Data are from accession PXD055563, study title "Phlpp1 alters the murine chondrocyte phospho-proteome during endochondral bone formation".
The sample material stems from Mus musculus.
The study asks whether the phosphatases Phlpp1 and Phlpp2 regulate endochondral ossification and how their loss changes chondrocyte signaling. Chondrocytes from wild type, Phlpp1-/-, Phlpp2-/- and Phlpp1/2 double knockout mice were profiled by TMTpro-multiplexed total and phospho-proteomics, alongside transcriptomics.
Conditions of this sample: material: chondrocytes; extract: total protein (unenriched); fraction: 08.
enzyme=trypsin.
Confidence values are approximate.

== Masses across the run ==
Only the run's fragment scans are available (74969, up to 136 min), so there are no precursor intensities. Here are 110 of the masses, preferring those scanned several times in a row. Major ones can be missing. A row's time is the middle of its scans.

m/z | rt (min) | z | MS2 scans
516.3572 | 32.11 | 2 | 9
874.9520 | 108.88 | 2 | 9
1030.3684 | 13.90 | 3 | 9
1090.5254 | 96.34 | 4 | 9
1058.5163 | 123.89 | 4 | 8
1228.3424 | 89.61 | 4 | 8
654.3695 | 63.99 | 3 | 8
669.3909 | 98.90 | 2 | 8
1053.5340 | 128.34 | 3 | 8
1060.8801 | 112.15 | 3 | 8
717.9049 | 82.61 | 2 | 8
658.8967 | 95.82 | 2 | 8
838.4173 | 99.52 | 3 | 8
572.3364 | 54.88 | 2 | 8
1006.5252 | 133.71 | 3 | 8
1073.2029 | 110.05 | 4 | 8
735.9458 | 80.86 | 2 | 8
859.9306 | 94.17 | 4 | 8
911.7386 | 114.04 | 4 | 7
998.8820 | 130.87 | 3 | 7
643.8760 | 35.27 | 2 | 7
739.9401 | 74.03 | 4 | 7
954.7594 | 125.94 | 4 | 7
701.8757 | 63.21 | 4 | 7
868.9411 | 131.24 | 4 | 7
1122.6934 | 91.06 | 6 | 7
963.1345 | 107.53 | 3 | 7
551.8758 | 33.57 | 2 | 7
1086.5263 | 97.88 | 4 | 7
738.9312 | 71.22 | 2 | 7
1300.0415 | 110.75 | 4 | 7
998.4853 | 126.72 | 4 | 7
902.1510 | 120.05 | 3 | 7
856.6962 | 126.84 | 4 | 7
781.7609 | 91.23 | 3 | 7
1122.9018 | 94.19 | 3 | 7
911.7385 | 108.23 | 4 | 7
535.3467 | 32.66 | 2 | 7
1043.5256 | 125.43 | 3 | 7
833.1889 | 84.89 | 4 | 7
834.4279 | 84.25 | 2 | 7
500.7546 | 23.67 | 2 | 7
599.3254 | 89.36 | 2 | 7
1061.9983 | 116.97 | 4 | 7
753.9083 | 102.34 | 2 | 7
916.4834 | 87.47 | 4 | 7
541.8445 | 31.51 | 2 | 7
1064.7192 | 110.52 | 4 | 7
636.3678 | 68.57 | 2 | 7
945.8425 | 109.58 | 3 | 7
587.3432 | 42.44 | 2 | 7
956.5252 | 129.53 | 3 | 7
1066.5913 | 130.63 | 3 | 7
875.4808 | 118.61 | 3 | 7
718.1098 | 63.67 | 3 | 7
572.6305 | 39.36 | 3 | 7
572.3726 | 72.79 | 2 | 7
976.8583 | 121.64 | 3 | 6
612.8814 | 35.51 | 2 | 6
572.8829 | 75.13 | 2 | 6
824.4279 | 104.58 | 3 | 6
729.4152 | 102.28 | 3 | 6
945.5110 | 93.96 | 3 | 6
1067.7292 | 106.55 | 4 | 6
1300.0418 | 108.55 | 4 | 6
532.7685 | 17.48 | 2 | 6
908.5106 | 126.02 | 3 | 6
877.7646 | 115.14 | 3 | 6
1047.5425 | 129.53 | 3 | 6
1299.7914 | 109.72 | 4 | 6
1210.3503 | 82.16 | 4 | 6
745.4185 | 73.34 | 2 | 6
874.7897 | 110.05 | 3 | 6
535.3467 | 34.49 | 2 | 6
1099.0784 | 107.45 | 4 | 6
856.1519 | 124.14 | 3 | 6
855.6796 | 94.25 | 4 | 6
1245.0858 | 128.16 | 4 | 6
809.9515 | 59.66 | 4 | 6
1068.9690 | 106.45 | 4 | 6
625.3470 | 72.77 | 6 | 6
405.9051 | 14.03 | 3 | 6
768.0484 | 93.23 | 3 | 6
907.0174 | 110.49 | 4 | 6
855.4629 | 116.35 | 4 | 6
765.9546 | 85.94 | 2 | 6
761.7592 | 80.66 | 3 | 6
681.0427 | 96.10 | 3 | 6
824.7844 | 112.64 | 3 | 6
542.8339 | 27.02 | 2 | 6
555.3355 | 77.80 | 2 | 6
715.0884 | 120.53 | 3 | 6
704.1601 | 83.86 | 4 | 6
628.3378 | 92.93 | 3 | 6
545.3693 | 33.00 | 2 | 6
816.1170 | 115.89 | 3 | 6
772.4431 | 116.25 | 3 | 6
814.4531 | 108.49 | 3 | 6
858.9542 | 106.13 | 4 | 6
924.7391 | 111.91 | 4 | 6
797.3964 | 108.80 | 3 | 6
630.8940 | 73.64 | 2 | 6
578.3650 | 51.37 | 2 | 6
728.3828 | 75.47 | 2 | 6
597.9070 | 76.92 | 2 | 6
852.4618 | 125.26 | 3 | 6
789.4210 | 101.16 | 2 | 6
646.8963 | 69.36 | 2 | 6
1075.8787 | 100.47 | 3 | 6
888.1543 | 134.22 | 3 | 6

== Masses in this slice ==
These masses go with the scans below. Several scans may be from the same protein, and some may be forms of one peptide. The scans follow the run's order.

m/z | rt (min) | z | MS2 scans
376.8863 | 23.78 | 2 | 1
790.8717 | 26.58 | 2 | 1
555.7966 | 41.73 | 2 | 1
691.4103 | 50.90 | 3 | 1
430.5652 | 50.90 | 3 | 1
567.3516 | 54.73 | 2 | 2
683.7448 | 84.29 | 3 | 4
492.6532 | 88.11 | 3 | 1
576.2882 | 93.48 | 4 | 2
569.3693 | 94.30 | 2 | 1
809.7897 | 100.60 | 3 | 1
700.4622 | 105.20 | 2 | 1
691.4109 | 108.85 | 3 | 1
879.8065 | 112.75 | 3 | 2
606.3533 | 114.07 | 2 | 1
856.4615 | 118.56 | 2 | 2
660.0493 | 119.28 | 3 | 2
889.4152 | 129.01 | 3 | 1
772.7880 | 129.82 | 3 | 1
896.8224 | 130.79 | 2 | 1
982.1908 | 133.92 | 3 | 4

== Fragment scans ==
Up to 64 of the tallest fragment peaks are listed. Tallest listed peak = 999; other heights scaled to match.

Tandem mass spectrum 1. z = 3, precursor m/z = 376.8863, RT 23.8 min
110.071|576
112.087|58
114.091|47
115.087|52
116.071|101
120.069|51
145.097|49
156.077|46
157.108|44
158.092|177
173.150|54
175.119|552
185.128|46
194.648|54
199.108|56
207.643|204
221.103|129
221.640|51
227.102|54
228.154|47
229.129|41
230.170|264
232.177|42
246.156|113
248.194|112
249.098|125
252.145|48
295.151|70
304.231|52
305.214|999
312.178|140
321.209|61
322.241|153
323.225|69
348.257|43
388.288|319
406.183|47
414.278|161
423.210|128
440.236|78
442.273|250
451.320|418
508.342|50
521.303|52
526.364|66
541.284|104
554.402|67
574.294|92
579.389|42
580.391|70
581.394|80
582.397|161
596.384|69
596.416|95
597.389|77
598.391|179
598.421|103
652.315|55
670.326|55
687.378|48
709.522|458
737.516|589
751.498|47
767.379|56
Matched peaks: 175.12 (y1), 246.16 (y2), 574.29 (y5), 687.38 (y6), 442.27 (b1), 221.64 (b1(2+)), 157.11 (y1-H2O), 158.09 (y1-NH3), 229.13 (y2-NH3), 414.28 (a1), 110.07 (imm(H)), 112.09 (imm(R-NH3)), 305.21 (whole tag)
Assignment: [+304.2071]-HLAQEAR [high]
From: Inositol 1,4,5-trisphosphate-gated calcium channel ITPR2 (Itpr2, Q9Z329)

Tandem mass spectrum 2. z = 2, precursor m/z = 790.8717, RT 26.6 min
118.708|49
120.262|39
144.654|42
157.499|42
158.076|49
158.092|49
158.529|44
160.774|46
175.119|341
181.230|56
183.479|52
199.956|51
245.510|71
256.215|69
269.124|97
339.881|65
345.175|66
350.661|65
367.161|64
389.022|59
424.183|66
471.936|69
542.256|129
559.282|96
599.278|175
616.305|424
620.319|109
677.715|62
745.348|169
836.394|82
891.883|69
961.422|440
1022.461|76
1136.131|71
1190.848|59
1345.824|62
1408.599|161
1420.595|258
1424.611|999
Matched peaks: 175.12 (y1), 559.28 (y5), 616.31 (y6), 745.35 (y7), 961.42 (y9), 620.32 (b3), 836.39 (b5), 1022.46 (b7), 158.09 (y1-NH3), 542.26 (y5-NH3), 599.28 (y6-NH3)
Assignment: [+304.2071]-AEDSEEGPGTER [high]
From: Protein phosphatase 1 regulatory subunit 3G (Ppp1r3g, Q9CW07)

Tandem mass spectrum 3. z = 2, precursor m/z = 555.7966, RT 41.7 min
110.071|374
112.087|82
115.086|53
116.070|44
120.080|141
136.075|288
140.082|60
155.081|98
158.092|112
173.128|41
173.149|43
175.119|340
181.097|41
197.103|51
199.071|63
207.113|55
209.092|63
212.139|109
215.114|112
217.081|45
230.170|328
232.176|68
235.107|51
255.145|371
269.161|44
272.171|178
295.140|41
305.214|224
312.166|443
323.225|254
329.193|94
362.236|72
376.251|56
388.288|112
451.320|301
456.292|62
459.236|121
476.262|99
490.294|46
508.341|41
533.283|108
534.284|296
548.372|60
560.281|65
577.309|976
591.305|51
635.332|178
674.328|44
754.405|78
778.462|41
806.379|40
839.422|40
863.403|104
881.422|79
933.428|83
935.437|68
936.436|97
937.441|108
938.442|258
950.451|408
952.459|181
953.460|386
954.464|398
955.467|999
Matched peaks: 175.12 (y1), 272.17 (y2), 329.19 (y3), 476.26 (y4), 577.31 (y5), 362.24 (b1), 534.28 (b3), 635.33 (b4), 839.42 (b6), 158.09 (y1-NH3), 255.15 (y2-NH3), 312.17 (y3-NH3), 459.24 (y4-NH3), 560.28 (y5-NH3), 674.33 (y6-H2O), 112.09 (imm(R-NH3)), 120.08 (imm(F)), 305.21 (whole tag)
Assignment: [+304.2071]-GGDTFGPR [very high]
From: A-kinase anchor protein 8-like (Akap8l, Q9R0L7)

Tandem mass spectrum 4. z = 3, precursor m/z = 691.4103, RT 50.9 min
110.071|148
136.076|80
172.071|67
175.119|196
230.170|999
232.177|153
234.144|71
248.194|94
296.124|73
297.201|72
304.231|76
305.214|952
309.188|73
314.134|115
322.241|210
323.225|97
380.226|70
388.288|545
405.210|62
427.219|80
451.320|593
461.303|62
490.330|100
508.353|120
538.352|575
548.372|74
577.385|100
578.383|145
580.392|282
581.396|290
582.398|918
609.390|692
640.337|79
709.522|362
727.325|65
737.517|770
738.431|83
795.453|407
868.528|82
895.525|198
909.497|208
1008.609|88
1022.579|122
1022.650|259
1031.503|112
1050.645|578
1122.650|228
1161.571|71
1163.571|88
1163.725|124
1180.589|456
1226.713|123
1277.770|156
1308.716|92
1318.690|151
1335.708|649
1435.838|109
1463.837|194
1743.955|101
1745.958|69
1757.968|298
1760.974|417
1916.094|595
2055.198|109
Matched peaks: 451.32 (y1), 538.35 (y2), 609.39 (y3), 738.43 (y4), 795.45 (y5), 909.50 (y6), 1022.58 (y7), 1335.71 (y10), 737.52 (b1), 461.30 (b3(2+)), 1050.65 (b4), 1163.73 (b5), 1277.77 (b6), 1463.84 (b8), 1318.69 (y10-NH3), 709.52 (a1), 1022.65 (a4), 1435.84 (a8), 296.12 (internal PSE-H2O), 314.13 (internal PSE), 427.22 (internal PSEL), 305.21 (whole tag)
Assignment: [+304.2071]-K[+304.2071]PSELNGEASK[+304.2071] [very high]
From: CD44 antigen (Cd44, P15379)

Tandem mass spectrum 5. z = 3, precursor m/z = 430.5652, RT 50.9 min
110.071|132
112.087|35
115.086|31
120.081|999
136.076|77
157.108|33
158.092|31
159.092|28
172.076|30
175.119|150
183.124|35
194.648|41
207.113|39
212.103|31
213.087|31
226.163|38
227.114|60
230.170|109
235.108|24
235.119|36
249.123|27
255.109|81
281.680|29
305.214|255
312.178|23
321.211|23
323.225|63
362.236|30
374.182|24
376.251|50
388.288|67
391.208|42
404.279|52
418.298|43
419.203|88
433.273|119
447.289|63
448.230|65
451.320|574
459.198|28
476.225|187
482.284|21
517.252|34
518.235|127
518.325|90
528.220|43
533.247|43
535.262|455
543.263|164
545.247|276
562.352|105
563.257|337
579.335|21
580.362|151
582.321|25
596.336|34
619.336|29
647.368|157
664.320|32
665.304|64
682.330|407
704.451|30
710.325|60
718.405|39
Matched peaks: 451.32 (y1), 226.16 (y1(2+)), 580.36 (y2), 419.20 (b3), 476.23 (b4), 563.26 (b5), 710.33 (b6), 562.35 (y2-H2O), 281.68 (y2-H2O(2+)), 255.11 (b2-NH3), 459.20 (b4-NH3), 545.25 (b5-H2O), 391.21 (a3), 448.23 (a4), 535.26 (a5), 682.33 (a6), 207.11 (internal SF-CO), 235.11 (internal SF), 112.09 (imm(R-NH3)), 120.08 (imm(F)), 305.21 (whole tag)
Assignment: RDFGSFEK[+304.2071] [very high]
From: Superoxide dismutase [Mn], mitochondrial (Sod2, P09671)

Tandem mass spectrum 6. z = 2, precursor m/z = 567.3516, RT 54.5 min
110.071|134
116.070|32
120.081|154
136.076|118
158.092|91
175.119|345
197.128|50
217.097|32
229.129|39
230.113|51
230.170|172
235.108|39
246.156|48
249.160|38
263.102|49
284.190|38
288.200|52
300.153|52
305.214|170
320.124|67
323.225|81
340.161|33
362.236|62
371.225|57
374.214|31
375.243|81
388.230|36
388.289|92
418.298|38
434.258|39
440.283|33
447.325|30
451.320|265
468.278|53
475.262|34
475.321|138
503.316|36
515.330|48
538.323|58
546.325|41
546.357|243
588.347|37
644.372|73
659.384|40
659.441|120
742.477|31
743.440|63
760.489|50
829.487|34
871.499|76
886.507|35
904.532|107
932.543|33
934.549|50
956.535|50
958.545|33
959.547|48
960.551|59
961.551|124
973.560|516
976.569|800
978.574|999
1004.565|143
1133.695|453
Matched peaks: 175.12 (y1), 246.16 (y2), 374.21 (y3), 475.26 (y4), 588.35 (y5), 659.38 (y6), 362.24 (b1), 475.32 (b2), 546.36 (b3), 659.44 (b4), 760.49 (b5), 158.09 (y1-NH3), 229.13 (y2-NH3), 742.48 (b5-H2O), 447.33 (a2), 1133.70 (precursor), 305.21 (whole tag)
Assignment: [+304.2071]-GIALTQAR [very high]
From: Serine palmitoyltransferase 1 (Sptlc1, O35704)

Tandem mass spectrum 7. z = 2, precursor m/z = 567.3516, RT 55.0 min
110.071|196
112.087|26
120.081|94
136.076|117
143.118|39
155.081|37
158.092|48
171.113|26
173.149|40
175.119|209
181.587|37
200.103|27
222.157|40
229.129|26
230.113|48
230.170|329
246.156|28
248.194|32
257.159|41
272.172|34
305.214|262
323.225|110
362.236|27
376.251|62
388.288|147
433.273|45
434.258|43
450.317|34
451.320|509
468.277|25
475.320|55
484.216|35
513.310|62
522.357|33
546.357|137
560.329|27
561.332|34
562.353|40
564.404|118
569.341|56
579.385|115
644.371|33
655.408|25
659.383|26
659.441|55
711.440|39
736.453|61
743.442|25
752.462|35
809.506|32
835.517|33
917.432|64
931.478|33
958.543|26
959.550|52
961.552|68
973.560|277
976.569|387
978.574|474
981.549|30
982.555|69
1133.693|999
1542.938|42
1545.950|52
Same precursor as scan 6. Recurring here: that scan's b1, b2, b3, b4, y1, y2 and y6.
Matched peaks: 175.12 (y1), 246.16 (y2), 659.38 (y6), 362.24 (b1), 475.32 (b2), 546.36 (b3), 659.44 (b4), 158.09 (y1-NH3), 229.13 (y2-NH3), 1133.69 (precursor), 112.09 (imm(R-NH3)), 305.21 (whole tag)
Assignment: [+304.2071]-GIALTQAR [high]
From: Serine palmitoyltransferase 1 (Sptlc1, O35704)

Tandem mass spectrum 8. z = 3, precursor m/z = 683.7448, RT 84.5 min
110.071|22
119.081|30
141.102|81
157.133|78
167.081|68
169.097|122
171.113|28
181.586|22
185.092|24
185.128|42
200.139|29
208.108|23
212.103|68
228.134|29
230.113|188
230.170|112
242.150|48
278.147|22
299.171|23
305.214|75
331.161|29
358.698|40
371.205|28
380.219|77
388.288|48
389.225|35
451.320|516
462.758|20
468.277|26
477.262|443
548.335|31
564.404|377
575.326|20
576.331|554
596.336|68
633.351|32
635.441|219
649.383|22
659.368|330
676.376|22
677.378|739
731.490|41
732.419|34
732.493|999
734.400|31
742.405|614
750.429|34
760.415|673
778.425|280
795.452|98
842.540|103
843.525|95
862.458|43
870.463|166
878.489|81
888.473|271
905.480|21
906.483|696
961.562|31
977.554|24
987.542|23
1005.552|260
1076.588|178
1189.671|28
Matched peaks: 451.32 (y1), 564.40 (y2), 635.44 (y3), 732.49 (y4), 477.26 (b2), 576.33 (b3), 677.38 (b4), 778.43 (b5), 906.48 (b6), 1005.55 (b7), 1076.59 (b8), 1189.67 (b9), 843.53 (y5-NH3), 659.37 (b4-H2O), 760.42 (b5-H2O), 888.47 (b6-H2O), 987.54 (b7-H2O), 548.34 (a3), 649.38 (a4), 750.43 (a5), 878.49 (a6), 977.55 (a7), 141.10 (internal PA-CO), 157.13 (internal AL-CO), 169.10 (internal PA), 171.11 (internal VA), 185.13 (internal AL), 200.14 (internal QV-CO), 212.10 (internal TQ-H2O), 228.13 (internal QV), 230.11 (internal TQ), 242.15 (internal LQ), 299.17 (internal QVA), 331.16 (internal TTQ), 305.21 (whole tag)
Assignment: [+304.2071]-GDVTTQVALQPALK[+304.2071] [very high]
From: Superoxide dismutase [Mn], mitochondrial (Sod2, P09671)

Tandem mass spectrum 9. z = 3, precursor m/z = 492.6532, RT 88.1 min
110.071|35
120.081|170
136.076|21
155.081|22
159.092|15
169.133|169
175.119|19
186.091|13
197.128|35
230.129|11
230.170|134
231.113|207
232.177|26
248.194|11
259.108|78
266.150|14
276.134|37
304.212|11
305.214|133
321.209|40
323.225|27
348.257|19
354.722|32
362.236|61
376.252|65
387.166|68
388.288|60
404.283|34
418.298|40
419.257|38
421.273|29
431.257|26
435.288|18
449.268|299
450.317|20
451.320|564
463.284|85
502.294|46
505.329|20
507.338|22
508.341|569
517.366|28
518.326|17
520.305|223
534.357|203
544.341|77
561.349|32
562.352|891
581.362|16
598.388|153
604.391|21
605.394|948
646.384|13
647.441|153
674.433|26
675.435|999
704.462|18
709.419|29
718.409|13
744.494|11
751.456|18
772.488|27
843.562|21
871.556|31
Matched peaks: 451.32 (y1), 508.34 (y2), 605.39 (y3), 704.46 (y4), 362.24 (b1), 449.27 (b2), 562.35 (b3), 675.44 (b4), 772.49 (b5), 871.56 (b6), 431.26 (b2-H2O), 544.34 (b3-H2O), 421.27 (a2), 534.36 (a3), 647.44 (a4), 744.49 (a5), 843.56 (a6), 155.08 (internal PG), 169.13 (internal PV-CO), 197.13 (internal PV), 305.21 (whole tag)
Assignment: [+304.2071]-GSLLPVPGK[+304.2071] [very high]
From: Protein YIPF1 (Yipf1, Q91VU1)

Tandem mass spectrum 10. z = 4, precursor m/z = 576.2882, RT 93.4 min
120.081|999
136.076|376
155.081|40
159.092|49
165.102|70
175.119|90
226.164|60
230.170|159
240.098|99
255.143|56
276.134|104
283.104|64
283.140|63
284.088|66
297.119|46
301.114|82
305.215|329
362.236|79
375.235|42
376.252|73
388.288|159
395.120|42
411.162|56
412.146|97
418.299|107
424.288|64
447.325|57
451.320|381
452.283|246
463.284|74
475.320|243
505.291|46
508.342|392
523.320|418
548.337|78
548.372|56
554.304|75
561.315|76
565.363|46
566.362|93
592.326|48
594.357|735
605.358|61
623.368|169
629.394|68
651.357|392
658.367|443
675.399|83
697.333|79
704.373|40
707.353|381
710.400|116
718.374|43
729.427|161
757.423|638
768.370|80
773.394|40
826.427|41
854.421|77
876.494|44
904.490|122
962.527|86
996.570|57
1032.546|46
Matched peaks: 451.32 (y1), 226.16 (y1(2+)), 508.34 (y2), 623.37 (y3), 710.40 (y4), 452.28 (b1), 523.32 (b2), 594.36 (b3), 757.42 (b4), 904.49 (b5), 1032.55 (b6), 605.36 (y3-H2O), 424.29 (a1), 566.36 (a3), 729.43 (a4), 876.49 (a5), 276.13 (internal FQ), 301.11 (internal QGD), 120.08 (imm(F)), 136.08 (imm(Y)), 305.22 (whole tag)
Assignment: [+304.2071]-FAAYFQQGDMESN[+0.9840]GK[+304.2071] [very high]
From: Glucose-6-phosphate isomerase (Gpi, P06745)

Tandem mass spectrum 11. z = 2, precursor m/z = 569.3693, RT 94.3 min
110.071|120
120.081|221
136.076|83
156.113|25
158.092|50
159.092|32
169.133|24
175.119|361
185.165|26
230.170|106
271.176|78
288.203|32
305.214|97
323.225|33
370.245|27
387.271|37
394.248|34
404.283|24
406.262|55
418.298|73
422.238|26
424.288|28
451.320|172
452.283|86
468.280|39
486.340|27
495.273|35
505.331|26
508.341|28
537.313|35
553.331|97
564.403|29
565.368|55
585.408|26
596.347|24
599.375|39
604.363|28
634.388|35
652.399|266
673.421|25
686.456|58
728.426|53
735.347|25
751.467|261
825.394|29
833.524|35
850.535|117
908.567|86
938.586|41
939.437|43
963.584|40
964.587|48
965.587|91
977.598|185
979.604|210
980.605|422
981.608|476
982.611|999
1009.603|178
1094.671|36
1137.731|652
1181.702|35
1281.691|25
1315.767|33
Matched peaks: 175.12 (y1), 288.20 (y2), 387.27 (y3), 486.34 (y4), 585.41 (y5), 686.46 (y6), 452.28 (b1), 553.33 (b2), 652.40 (b3), 751.47 (b4), 850.54 (b5), 158.09 (y1-NH3), 271.18 (y2-NH3), 370.25 (y3-NH3), 634.39 (b3-H2O), 424.29 (a1), 1137.73 (precursor), 120.08 (imm(F)), 305.21 (whole tag)
Assignment: [+304.2071]-FTVVVLR [very high]
From: Cytosolic phospholipase A2 (Pla2g4a, P47713)

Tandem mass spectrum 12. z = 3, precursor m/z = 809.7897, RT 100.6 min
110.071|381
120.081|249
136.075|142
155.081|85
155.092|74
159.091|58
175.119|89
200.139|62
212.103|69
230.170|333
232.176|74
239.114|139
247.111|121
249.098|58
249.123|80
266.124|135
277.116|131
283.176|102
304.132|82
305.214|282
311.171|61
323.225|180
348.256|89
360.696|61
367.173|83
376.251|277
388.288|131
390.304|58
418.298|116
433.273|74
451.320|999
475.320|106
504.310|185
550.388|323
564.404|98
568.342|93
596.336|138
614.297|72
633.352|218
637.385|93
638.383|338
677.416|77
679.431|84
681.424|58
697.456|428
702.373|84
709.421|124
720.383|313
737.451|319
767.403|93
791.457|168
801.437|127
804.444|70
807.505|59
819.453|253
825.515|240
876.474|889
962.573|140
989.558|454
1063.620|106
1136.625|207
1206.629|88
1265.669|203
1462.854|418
Matched peaks: 451.32 (y1), 550.39 (y2), 697.46 (y3), 825.52 (y4), 962.57 (y5), 1063.62 (y6), 376.25 (b1), 504.31 (b2), 633.35 (b3), 720.38 (b4), 819.45 (b5), 876.47 (b6), 989.56 (b7), 1136.63 (b8), 1265.67 (b9), 807.51 (y4-H2O), 702.37 (b4-H2O), 801.44 (b5-H2O), 348.26 (a1), 791.46 (a5), 239.11 (internal TH), 249.12 (internal FE-CO), 266.12 (internal HQ), 277.12 (internal FE), 367.17 (internal THQ), 110.07 (imm(H)), 120.08 (imm(F)), 305.21 (whole tag)
Assignment: [+304.2071]-AQESVGIFEVTHQFVK[+304.2071] [very high]
From: CXXC motif containing zinc binding protein (Czib, Q8BHG2)

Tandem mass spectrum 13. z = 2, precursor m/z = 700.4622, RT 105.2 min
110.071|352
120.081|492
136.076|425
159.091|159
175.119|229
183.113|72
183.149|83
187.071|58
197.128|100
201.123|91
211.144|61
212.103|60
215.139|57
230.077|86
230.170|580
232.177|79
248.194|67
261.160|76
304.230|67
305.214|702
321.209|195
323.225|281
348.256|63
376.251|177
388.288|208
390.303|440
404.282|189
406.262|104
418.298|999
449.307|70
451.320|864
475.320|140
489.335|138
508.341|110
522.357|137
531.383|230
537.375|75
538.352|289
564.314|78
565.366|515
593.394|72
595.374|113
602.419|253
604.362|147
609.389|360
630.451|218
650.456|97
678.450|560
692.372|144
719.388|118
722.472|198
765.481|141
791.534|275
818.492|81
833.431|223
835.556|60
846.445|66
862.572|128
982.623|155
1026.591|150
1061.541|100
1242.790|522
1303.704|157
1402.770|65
Matched peaks: 451.32 (y1), 538.35 (y2), 609.39 (y3), 722.47 (y4), 835.56 (y5), 982.62 (y6), 418.30 (b1), 565.37 (b2), 678.45 (b3), 791.53 (b4), 862.57 (b5), 390.30 (a1), 537.38 (a2), 650.46 (a3), 261.16 (internal FI), 120.08 (imm(F)), 305.21 (whole tag)
Assignment: [+304.2071]-LFIIASK[+304.2071] [moderate]; or [+304.2071]-IFLIASK[+304.2071] [very low]
I/L variants: identical fragment masses.
From: Glucose-6-phosphate isomerase (Gpi, P06745) (or a close relative)

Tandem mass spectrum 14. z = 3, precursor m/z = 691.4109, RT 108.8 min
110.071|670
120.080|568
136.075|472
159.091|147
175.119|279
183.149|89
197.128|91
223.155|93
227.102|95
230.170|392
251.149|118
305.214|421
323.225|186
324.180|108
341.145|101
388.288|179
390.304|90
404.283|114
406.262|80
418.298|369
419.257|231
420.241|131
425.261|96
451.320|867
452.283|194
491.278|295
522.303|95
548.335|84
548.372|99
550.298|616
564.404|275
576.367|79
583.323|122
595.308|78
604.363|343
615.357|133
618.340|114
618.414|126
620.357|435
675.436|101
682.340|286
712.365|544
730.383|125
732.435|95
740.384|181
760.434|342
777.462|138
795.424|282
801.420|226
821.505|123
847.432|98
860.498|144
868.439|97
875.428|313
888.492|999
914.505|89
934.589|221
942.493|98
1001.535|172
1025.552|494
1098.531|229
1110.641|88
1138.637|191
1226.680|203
Matched peaks: 451.32 (y1), 564.40 (y2), 821.51 (y4), 934.59 (y5), 419.26 (b1), 550.30 (b2), 760.43 (b4), 888.49 (b5), 1025.55 (b6), 1138.64 (b7), 675.44 (y3-NH3), 522.30 (a2), 732.44 (a4), 860.50 (a5), 1110.64 (a7), 110.07 (imm(H)), 305.21 (whole tag)
Assignment: [+304.2071]-NMPLQHLLEQIK[+304.2071] [very high]
From: Desmoplakin (Dsp, E9Q557)

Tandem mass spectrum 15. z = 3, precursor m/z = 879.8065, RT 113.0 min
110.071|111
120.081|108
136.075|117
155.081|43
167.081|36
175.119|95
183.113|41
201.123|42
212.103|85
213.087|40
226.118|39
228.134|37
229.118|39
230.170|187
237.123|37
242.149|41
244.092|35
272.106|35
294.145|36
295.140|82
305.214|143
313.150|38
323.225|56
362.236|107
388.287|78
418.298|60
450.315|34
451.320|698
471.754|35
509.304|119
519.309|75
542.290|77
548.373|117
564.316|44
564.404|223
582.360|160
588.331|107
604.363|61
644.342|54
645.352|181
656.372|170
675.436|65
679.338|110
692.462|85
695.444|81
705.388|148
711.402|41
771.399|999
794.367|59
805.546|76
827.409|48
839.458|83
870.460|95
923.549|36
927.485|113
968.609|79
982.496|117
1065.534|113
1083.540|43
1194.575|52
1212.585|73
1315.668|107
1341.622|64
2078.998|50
Matched peaks: 451.32 (y1), 564.40 (y2), 692.46 (y3), 805.55 (y4), 968.61 (y5), 362.24 (b1), 509.30 (b2), 656.37 (b3), 771.40 (b4), 982.50 (b6), 1083.54 (b7), 1212.59 (b8), 1341.62 (b9), 675.44 (y3-NH3), 1065.53 (b7-H2O), 1194.58 (b8-H2O), 212.10 (internal PN), 213.09 (internal DP), 228.13 (internal NL), 242.15 (internal LQ), 244.09 (internal EN), 295.14 (internal PNT-H2O), 313.15 (internal PNT), 120.08 (imm(F)), 136.08 (imm(Y)), 305.21 (whole tag)
Assignment: [+304.2071]-GFFDPNTEENLTYLQLK[+304.2071] [very high]
From: Desmoplakin (Dsp, E9Q557)

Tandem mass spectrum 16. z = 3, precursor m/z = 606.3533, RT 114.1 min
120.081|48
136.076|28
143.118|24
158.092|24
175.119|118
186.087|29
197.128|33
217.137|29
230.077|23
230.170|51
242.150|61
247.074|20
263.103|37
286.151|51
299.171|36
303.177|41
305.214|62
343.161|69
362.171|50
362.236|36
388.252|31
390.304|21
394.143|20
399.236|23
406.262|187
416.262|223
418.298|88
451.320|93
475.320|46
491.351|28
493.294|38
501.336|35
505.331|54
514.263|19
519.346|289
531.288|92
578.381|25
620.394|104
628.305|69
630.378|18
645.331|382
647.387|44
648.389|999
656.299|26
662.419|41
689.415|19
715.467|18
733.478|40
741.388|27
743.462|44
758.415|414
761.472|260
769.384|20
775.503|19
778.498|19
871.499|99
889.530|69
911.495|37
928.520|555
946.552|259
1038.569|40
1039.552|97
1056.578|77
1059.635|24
Matched peaks: 175.12 (y1), 303.18 (y2), 416.26 (y3), 531.29 (y4), 645.33 (y5), 758.42 (y6), 871.50 (y7), 928.52 (y8), 1056.58 (y9), 406.26 (b1), 519.35 (b2), 648.39 (b3), 761.47 (b4), 889.53 (b5), 946.55 (b6), 1059.64 (b7), 158.09 (y1-NH3), 286.15 (y2-NH3), 399.24 (y3-NH3), 514.26 (y4-NH3), 628.31 (y5-NH3), 741.39 (y6-NH3), 911.50 (y8-NH3), 1038.57 (y9-H2O), 1039.55 (y9-NH3), 501.34 (b2-H2O), 630.38 (b3-H2O), 743.46 (b4-H2O), 491.35 (a2), 620.39 (a3), 733.48 (a4), 186.09 (internal QG), 230.08 (internal ND), 242.15 (internal LQ), 299.17 (internal LQG), 343.16 (internal IND), 305.21 (whole tag)
Assignment: [+304.2071]-TLELQGLINDLQR [very high]
From: Desmoplakin (Dsp, E9Q557)

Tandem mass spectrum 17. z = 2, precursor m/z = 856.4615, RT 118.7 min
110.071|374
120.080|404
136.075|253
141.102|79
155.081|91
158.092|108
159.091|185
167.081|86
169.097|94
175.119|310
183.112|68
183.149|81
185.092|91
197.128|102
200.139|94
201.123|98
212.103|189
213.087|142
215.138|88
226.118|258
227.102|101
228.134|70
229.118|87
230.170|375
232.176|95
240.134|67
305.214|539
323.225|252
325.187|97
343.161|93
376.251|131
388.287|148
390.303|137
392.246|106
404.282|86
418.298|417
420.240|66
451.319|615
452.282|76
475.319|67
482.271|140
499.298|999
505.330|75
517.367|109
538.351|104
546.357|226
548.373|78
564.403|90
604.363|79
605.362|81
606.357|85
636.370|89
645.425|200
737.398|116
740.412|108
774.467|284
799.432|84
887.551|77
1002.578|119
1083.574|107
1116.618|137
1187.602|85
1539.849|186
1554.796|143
Matched peaks: 175.12 (y1), 499.30 (y4), 392.25 (b1), 505.33 (b2), 636.37 (b3), 799.43 (b4), 158.09 (y1-NH3), 482.27 (y4-NH3), 325.19 (internal PNL), 136.08 (imm(Y)), 159.09 (imm(W)), 305.21 (whole tag)
Assignment: [+304.2071]-SLMYWLDPNLR [very high]
From: Phosphatidylserine synthase 1 (Ptdss1, Q99LH2)

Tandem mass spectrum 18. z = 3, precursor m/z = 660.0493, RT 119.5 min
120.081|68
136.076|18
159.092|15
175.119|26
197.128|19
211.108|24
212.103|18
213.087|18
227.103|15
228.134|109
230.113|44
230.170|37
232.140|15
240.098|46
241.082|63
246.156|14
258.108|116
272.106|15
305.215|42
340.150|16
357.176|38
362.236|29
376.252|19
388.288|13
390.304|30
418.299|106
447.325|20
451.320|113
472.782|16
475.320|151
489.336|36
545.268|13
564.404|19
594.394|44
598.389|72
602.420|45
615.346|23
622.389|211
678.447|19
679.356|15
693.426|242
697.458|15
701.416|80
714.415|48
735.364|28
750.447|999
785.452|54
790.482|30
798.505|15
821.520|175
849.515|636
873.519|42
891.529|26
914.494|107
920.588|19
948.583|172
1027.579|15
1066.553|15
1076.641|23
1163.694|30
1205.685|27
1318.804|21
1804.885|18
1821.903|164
Matched peaks: 451.32 (y1), 564.40 (y2), 678.45 (y3), 615.35 (b2), 714.42 (b3), 785.45 (b4), 914.49 (b5), 1027.58 (b6), 120.08 (imm(F)), 136.08 (imm(Y)), 305.22 (whole tag)
Assignment: [+304.2071]-YFVAELAAMNIK[+304.2071] [high]
From: DNA-directed RNA polymerase I subunit RPA2 (Polr1b, P70700)

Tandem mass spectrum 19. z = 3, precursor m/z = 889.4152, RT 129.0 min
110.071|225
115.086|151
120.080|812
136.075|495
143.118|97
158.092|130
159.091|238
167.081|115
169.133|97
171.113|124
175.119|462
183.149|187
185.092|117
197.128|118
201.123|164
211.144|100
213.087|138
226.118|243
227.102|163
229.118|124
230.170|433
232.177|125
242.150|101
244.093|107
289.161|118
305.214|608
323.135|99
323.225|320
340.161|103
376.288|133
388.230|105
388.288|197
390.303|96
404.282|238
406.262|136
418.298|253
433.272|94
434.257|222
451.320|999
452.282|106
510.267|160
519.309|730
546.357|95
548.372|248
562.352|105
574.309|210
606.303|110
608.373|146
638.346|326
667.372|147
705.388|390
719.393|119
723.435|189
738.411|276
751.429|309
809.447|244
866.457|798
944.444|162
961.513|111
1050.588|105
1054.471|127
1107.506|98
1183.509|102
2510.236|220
Matched peaks: 175.12 (y1), 289.16 (y3), 388.23 (y4), 574.31 (y5), 1054.47 (y8), 1183.51 (y9), 434.26 (b1), 638.35 (b3), 751.43 (b4), 866.46 (b5), 158.09 (y1-NH3), 406.26 (a1), 723.44 (a4), 340.16 (internal PQN), 120.08 (imm(F)), 159.09 (imm(W)), 305.21 (whole tag)
Assignment: [+304.2071]-EFGIDPQNMFEFW[+31.9898]DWVGGR [moderate]; or [+304.2071]-EFGIDPQNMFEFWDW[+31.9898]VGGR [very low]
Localization is not certain.
From: Glucose-6-phosphate isomerase (Gpi, P06745)

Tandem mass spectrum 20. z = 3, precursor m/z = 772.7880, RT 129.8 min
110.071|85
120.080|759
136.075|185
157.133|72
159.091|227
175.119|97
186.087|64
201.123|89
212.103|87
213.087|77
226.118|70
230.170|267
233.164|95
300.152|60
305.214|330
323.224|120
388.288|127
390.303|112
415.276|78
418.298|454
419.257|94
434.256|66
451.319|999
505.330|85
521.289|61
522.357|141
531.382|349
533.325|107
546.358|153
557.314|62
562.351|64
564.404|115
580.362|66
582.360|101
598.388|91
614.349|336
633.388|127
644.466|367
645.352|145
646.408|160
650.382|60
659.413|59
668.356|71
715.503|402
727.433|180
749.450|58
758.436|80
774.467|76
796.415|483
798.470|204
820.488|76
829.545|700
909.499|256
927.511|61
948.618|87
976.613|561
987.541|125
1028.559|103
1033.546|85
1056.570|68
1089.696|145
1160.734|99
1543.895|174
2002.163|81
Matched peaks: 451.32 (y1), 614.35 (y2), 727.43 (y3), 798.47 (y4), 927.51 (y5), 1028.56 (y6), 418.30 (b1), 531.38 (b2), 644.47 (b3), 715.50 (b4), 829.55 (b5), 976.61 (b6), 1089.70 (b7), 1160.73 (b8), 909.50 (y5-H2O), 390.30 (a1), 948.62 (a6), 186.09 (internal AN), 120.08 (imm(F)), 305.21 (whole tag)
Assignment: [+304.2071]-ILLANFLAQTEALM[+31.9898]K[+304.2071] [high]
From: Glucose-6-phosphate isomerase (Gpi, P06745)

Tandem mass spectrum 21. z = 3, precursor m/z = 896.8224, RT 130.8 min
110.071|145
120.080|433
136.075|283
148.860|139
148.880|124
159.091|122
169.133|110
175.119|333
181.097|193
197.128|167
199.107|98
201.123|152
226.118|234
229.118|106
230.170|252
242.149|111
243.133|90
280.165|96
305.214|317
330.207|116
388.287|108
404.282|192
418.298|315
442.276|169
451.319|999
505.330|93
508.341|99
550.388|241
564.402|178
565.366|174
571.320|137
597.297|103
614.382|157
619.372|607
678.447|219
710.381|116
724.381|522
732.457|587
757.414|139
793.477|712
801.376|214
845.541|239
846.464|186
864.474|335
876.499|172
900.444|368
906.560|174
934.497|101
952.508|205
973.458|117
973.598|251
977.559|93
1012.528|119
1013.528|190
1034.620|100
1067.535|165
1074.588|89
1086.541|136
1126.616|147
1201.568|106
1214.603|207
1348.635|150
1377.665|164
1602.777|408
Matched peaks: 175.12 (y1), 597.30 (y5), 710.38 (y6), 952.51 (y8), 1067.54 (y9), 1214.60 (y10), 1377.67 (y11), 1602.78 (y13), 404.28 (b1), 505.33 (b2), 619.37 (b3), 732.46 (b4), 845.54 (b5), 973.60 (b6), 934.50 (y8-H2O), 120.08 (imm(F)), 136.08 (imm(Y)), 305.21 (whole tag)
Assignment: [+304.2071]-VTNLLQLPQYFDLEIYTTGR [very high]
From: Cohesin subunit SA-2 (Stag2, O35638)

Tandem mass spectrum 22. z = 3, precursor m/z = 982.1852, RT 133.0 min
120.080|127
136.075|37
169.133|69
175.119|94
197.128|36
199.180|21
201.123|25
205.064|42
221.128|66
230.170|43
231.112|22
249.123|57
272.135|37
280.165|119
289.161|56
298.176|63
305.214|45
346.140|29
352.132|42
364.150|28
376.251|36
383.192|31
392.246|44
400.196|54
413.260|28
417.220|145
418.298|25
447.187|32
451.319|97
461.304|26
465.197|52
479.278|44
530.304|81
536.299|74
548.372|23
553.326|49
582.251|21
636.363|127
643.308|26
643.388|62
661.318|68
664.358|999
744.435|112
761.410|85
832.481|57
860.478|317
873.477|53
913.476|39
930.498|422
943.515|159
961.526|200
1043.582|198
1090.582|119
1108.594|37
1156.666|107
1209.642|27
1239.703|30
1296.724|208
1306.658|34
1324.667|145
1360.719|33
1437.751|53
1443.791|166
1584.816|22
Matched peaks: 175.12 (y1), 289.16 (y2), 417.22 (y3), 530.30 (y4), 643.39 (y5), 744.44 (y6), 873.48 (y7), 930.50 (y8), 1043.58 (y9), 1156.67 (y10), 1360.72 (y12), 392.25 (b1), 479.28 (b2), 536.30 (b3), 664.36 (b4), 761.41 (b5), 860.48 (b6), 961.53 (b7), 1108.59 (b8), 1209.64 (b9), 1324.67 (b10), 1437.75 (b11), 1584.82 (b12), 272.14 (y2-NH3), 400.20 (y3-NH3), 913.48 (y8-NH3), 1239.70 (y11-CH4SO), 1296.72 (y12-CH4SO), 1443.79 (y13-CH4SO), 943.52 (b7-H2O), 1090.58 (b8-H2O), 1306.66 (b10-H2O), 636.36 (a4), 832.48 (a6), 169.13 (internal PV-CO), 197.13 (internal PV), 201.12 (internal VT), 205.06 (internal GM[+15.9949]), 221.13 (internal TF-CO), 231.11 (internal TF-H2O), 249.12 (internal TF), 280.17 (internal PVT-H2O), 298.18 (internal PVT), 346.14 (internal FTD-H2O), 352.13 (internal FGM[+15.9949]), 364.15 (internal FTD), 465.20 (internal TFTD), 661.32 (internal PVTFTD), 120.08 (imm(F)), 305.21 (whole tag)
Assignment: [+304.2071]-SSGQPVTFTDIFGM[+15.9949]LIGETLIQNR [very high]
From: Cytosolic phospholipase A2 (Pla2g4a, P47713)

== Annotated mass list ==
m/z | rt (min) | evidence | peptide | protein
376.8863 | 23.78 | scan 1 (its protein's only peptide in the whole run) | [+304.2071]-HLAQEAR | Itpr2 (rests on one peptide)
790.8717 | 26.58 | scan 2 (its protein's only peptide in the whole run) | [+304.2071]-AEDSEEGPGTER | Ppp1r3g (rests on one peptide)
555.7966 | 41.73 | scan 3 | [+304.2071]-GGDTFGPR | Akap8l
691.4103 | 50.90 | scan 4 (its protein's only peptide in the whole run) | [+304.2071]-K[+304.2071]PSELNGEASK[+304.2071] | Cd44 (rests on one peptide)
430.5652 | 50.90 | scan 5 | RDFGSFEK[+304.2071] | Sod2
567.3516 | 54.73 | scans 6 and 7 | [+304.2071]-GIALTQAR | Sptlc1
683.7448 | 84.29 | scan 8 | [+304.2071]-GDVTTQVALQPALK[+304.2071] | Sod2
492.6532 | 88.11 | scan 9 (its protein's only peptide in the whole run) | [+304.2071]-GSLLPVPGK[+304.2071] | Yipf1 (rests on one peptide)
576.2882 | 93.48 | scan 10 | [+304.2071]-FAAYFQQGDMESN[+0.9840]GK[+304.2071] | Gpi
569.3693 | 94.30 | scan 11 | [+304.2071]-FTVVVLR | Pla2g4a
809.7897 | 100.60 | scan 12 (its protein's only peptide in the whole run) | [+304.2071]-AQESVGIFEVTHQFVK[+304.2071] | Czib (rests on one peptide)
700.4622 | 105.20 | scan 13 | [+304.2071]-LFIIASK[+304.2071] (I or L uncertain) | Gpi (or a close relative)
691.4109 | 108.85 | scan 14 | [+304.2071]-NMPLQHLLEQIK[+304.2071] | Dsp
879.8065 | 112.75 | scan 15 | [+304.2071]-GFFDPNTEENLTYLQLK[+304.2071] | Dsp
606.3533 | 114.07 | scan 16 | [+304.2071]-TLELQGLINDLQR | Dsp
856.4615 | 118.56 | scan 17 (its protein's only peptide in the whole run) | [+304.2071]-SLMYWLDPNLR | Ptdss1 (rests on one peptide)
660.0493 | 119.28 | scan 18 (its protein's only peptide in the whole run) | [+304.2071]-YFVAELAAMNIK[+304.2071] | Polr1b (rests on one peptide)
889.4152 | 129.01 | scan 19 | [+304.2071]-EFGIDPQNMFEFW[+31.9898]DWVGGR (site uncertain) | Gpi
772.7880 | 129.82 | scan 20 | [+304.2071]-ILLANFLAQTEALM[+31.9898]K[+304.2071] | Gpi
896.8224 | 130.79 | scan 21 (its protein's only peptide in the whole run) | [+304.2071]-VTNLLQLPQYFDLEIYTTGR | Stag2 (rests on one peptide)
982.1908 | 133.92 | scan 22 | [+304.2071]-SSGQPVTFTDIFGM[+15.9949]LIGETLIQNR | Pla2g4a

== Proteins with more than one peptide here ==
- Scans 5 and 8: 2 peptides of Superoxide dismutase [Mn], mitochondrial (Sod2, P09671). These scans cover residues 76-89 and 123-130 of its 222 residues.
- Scans 10, 13, 19 and 20: 4 peptides of Glucose-6-phosphate isomerase (Gpi, P06745). These scans cover residues 205-211, 255-273, 348-362 and 424-438 of its 558 residues. 1 of the peptides could also come from a close relative.
- Scans 11 and 22: 2 peptides of Cytosolic phospholipase A2 (Pla2g4a, P47713). These scans cover residues 20-26 and 284-307 of its 748 residues.
- Scans 14, 15 and 16: 3 peptides of Desmoplakin (Dsp, E9Q557). These scans cover residues 420-431, 1775-1787 and 2426-2442 of its 2883 residues.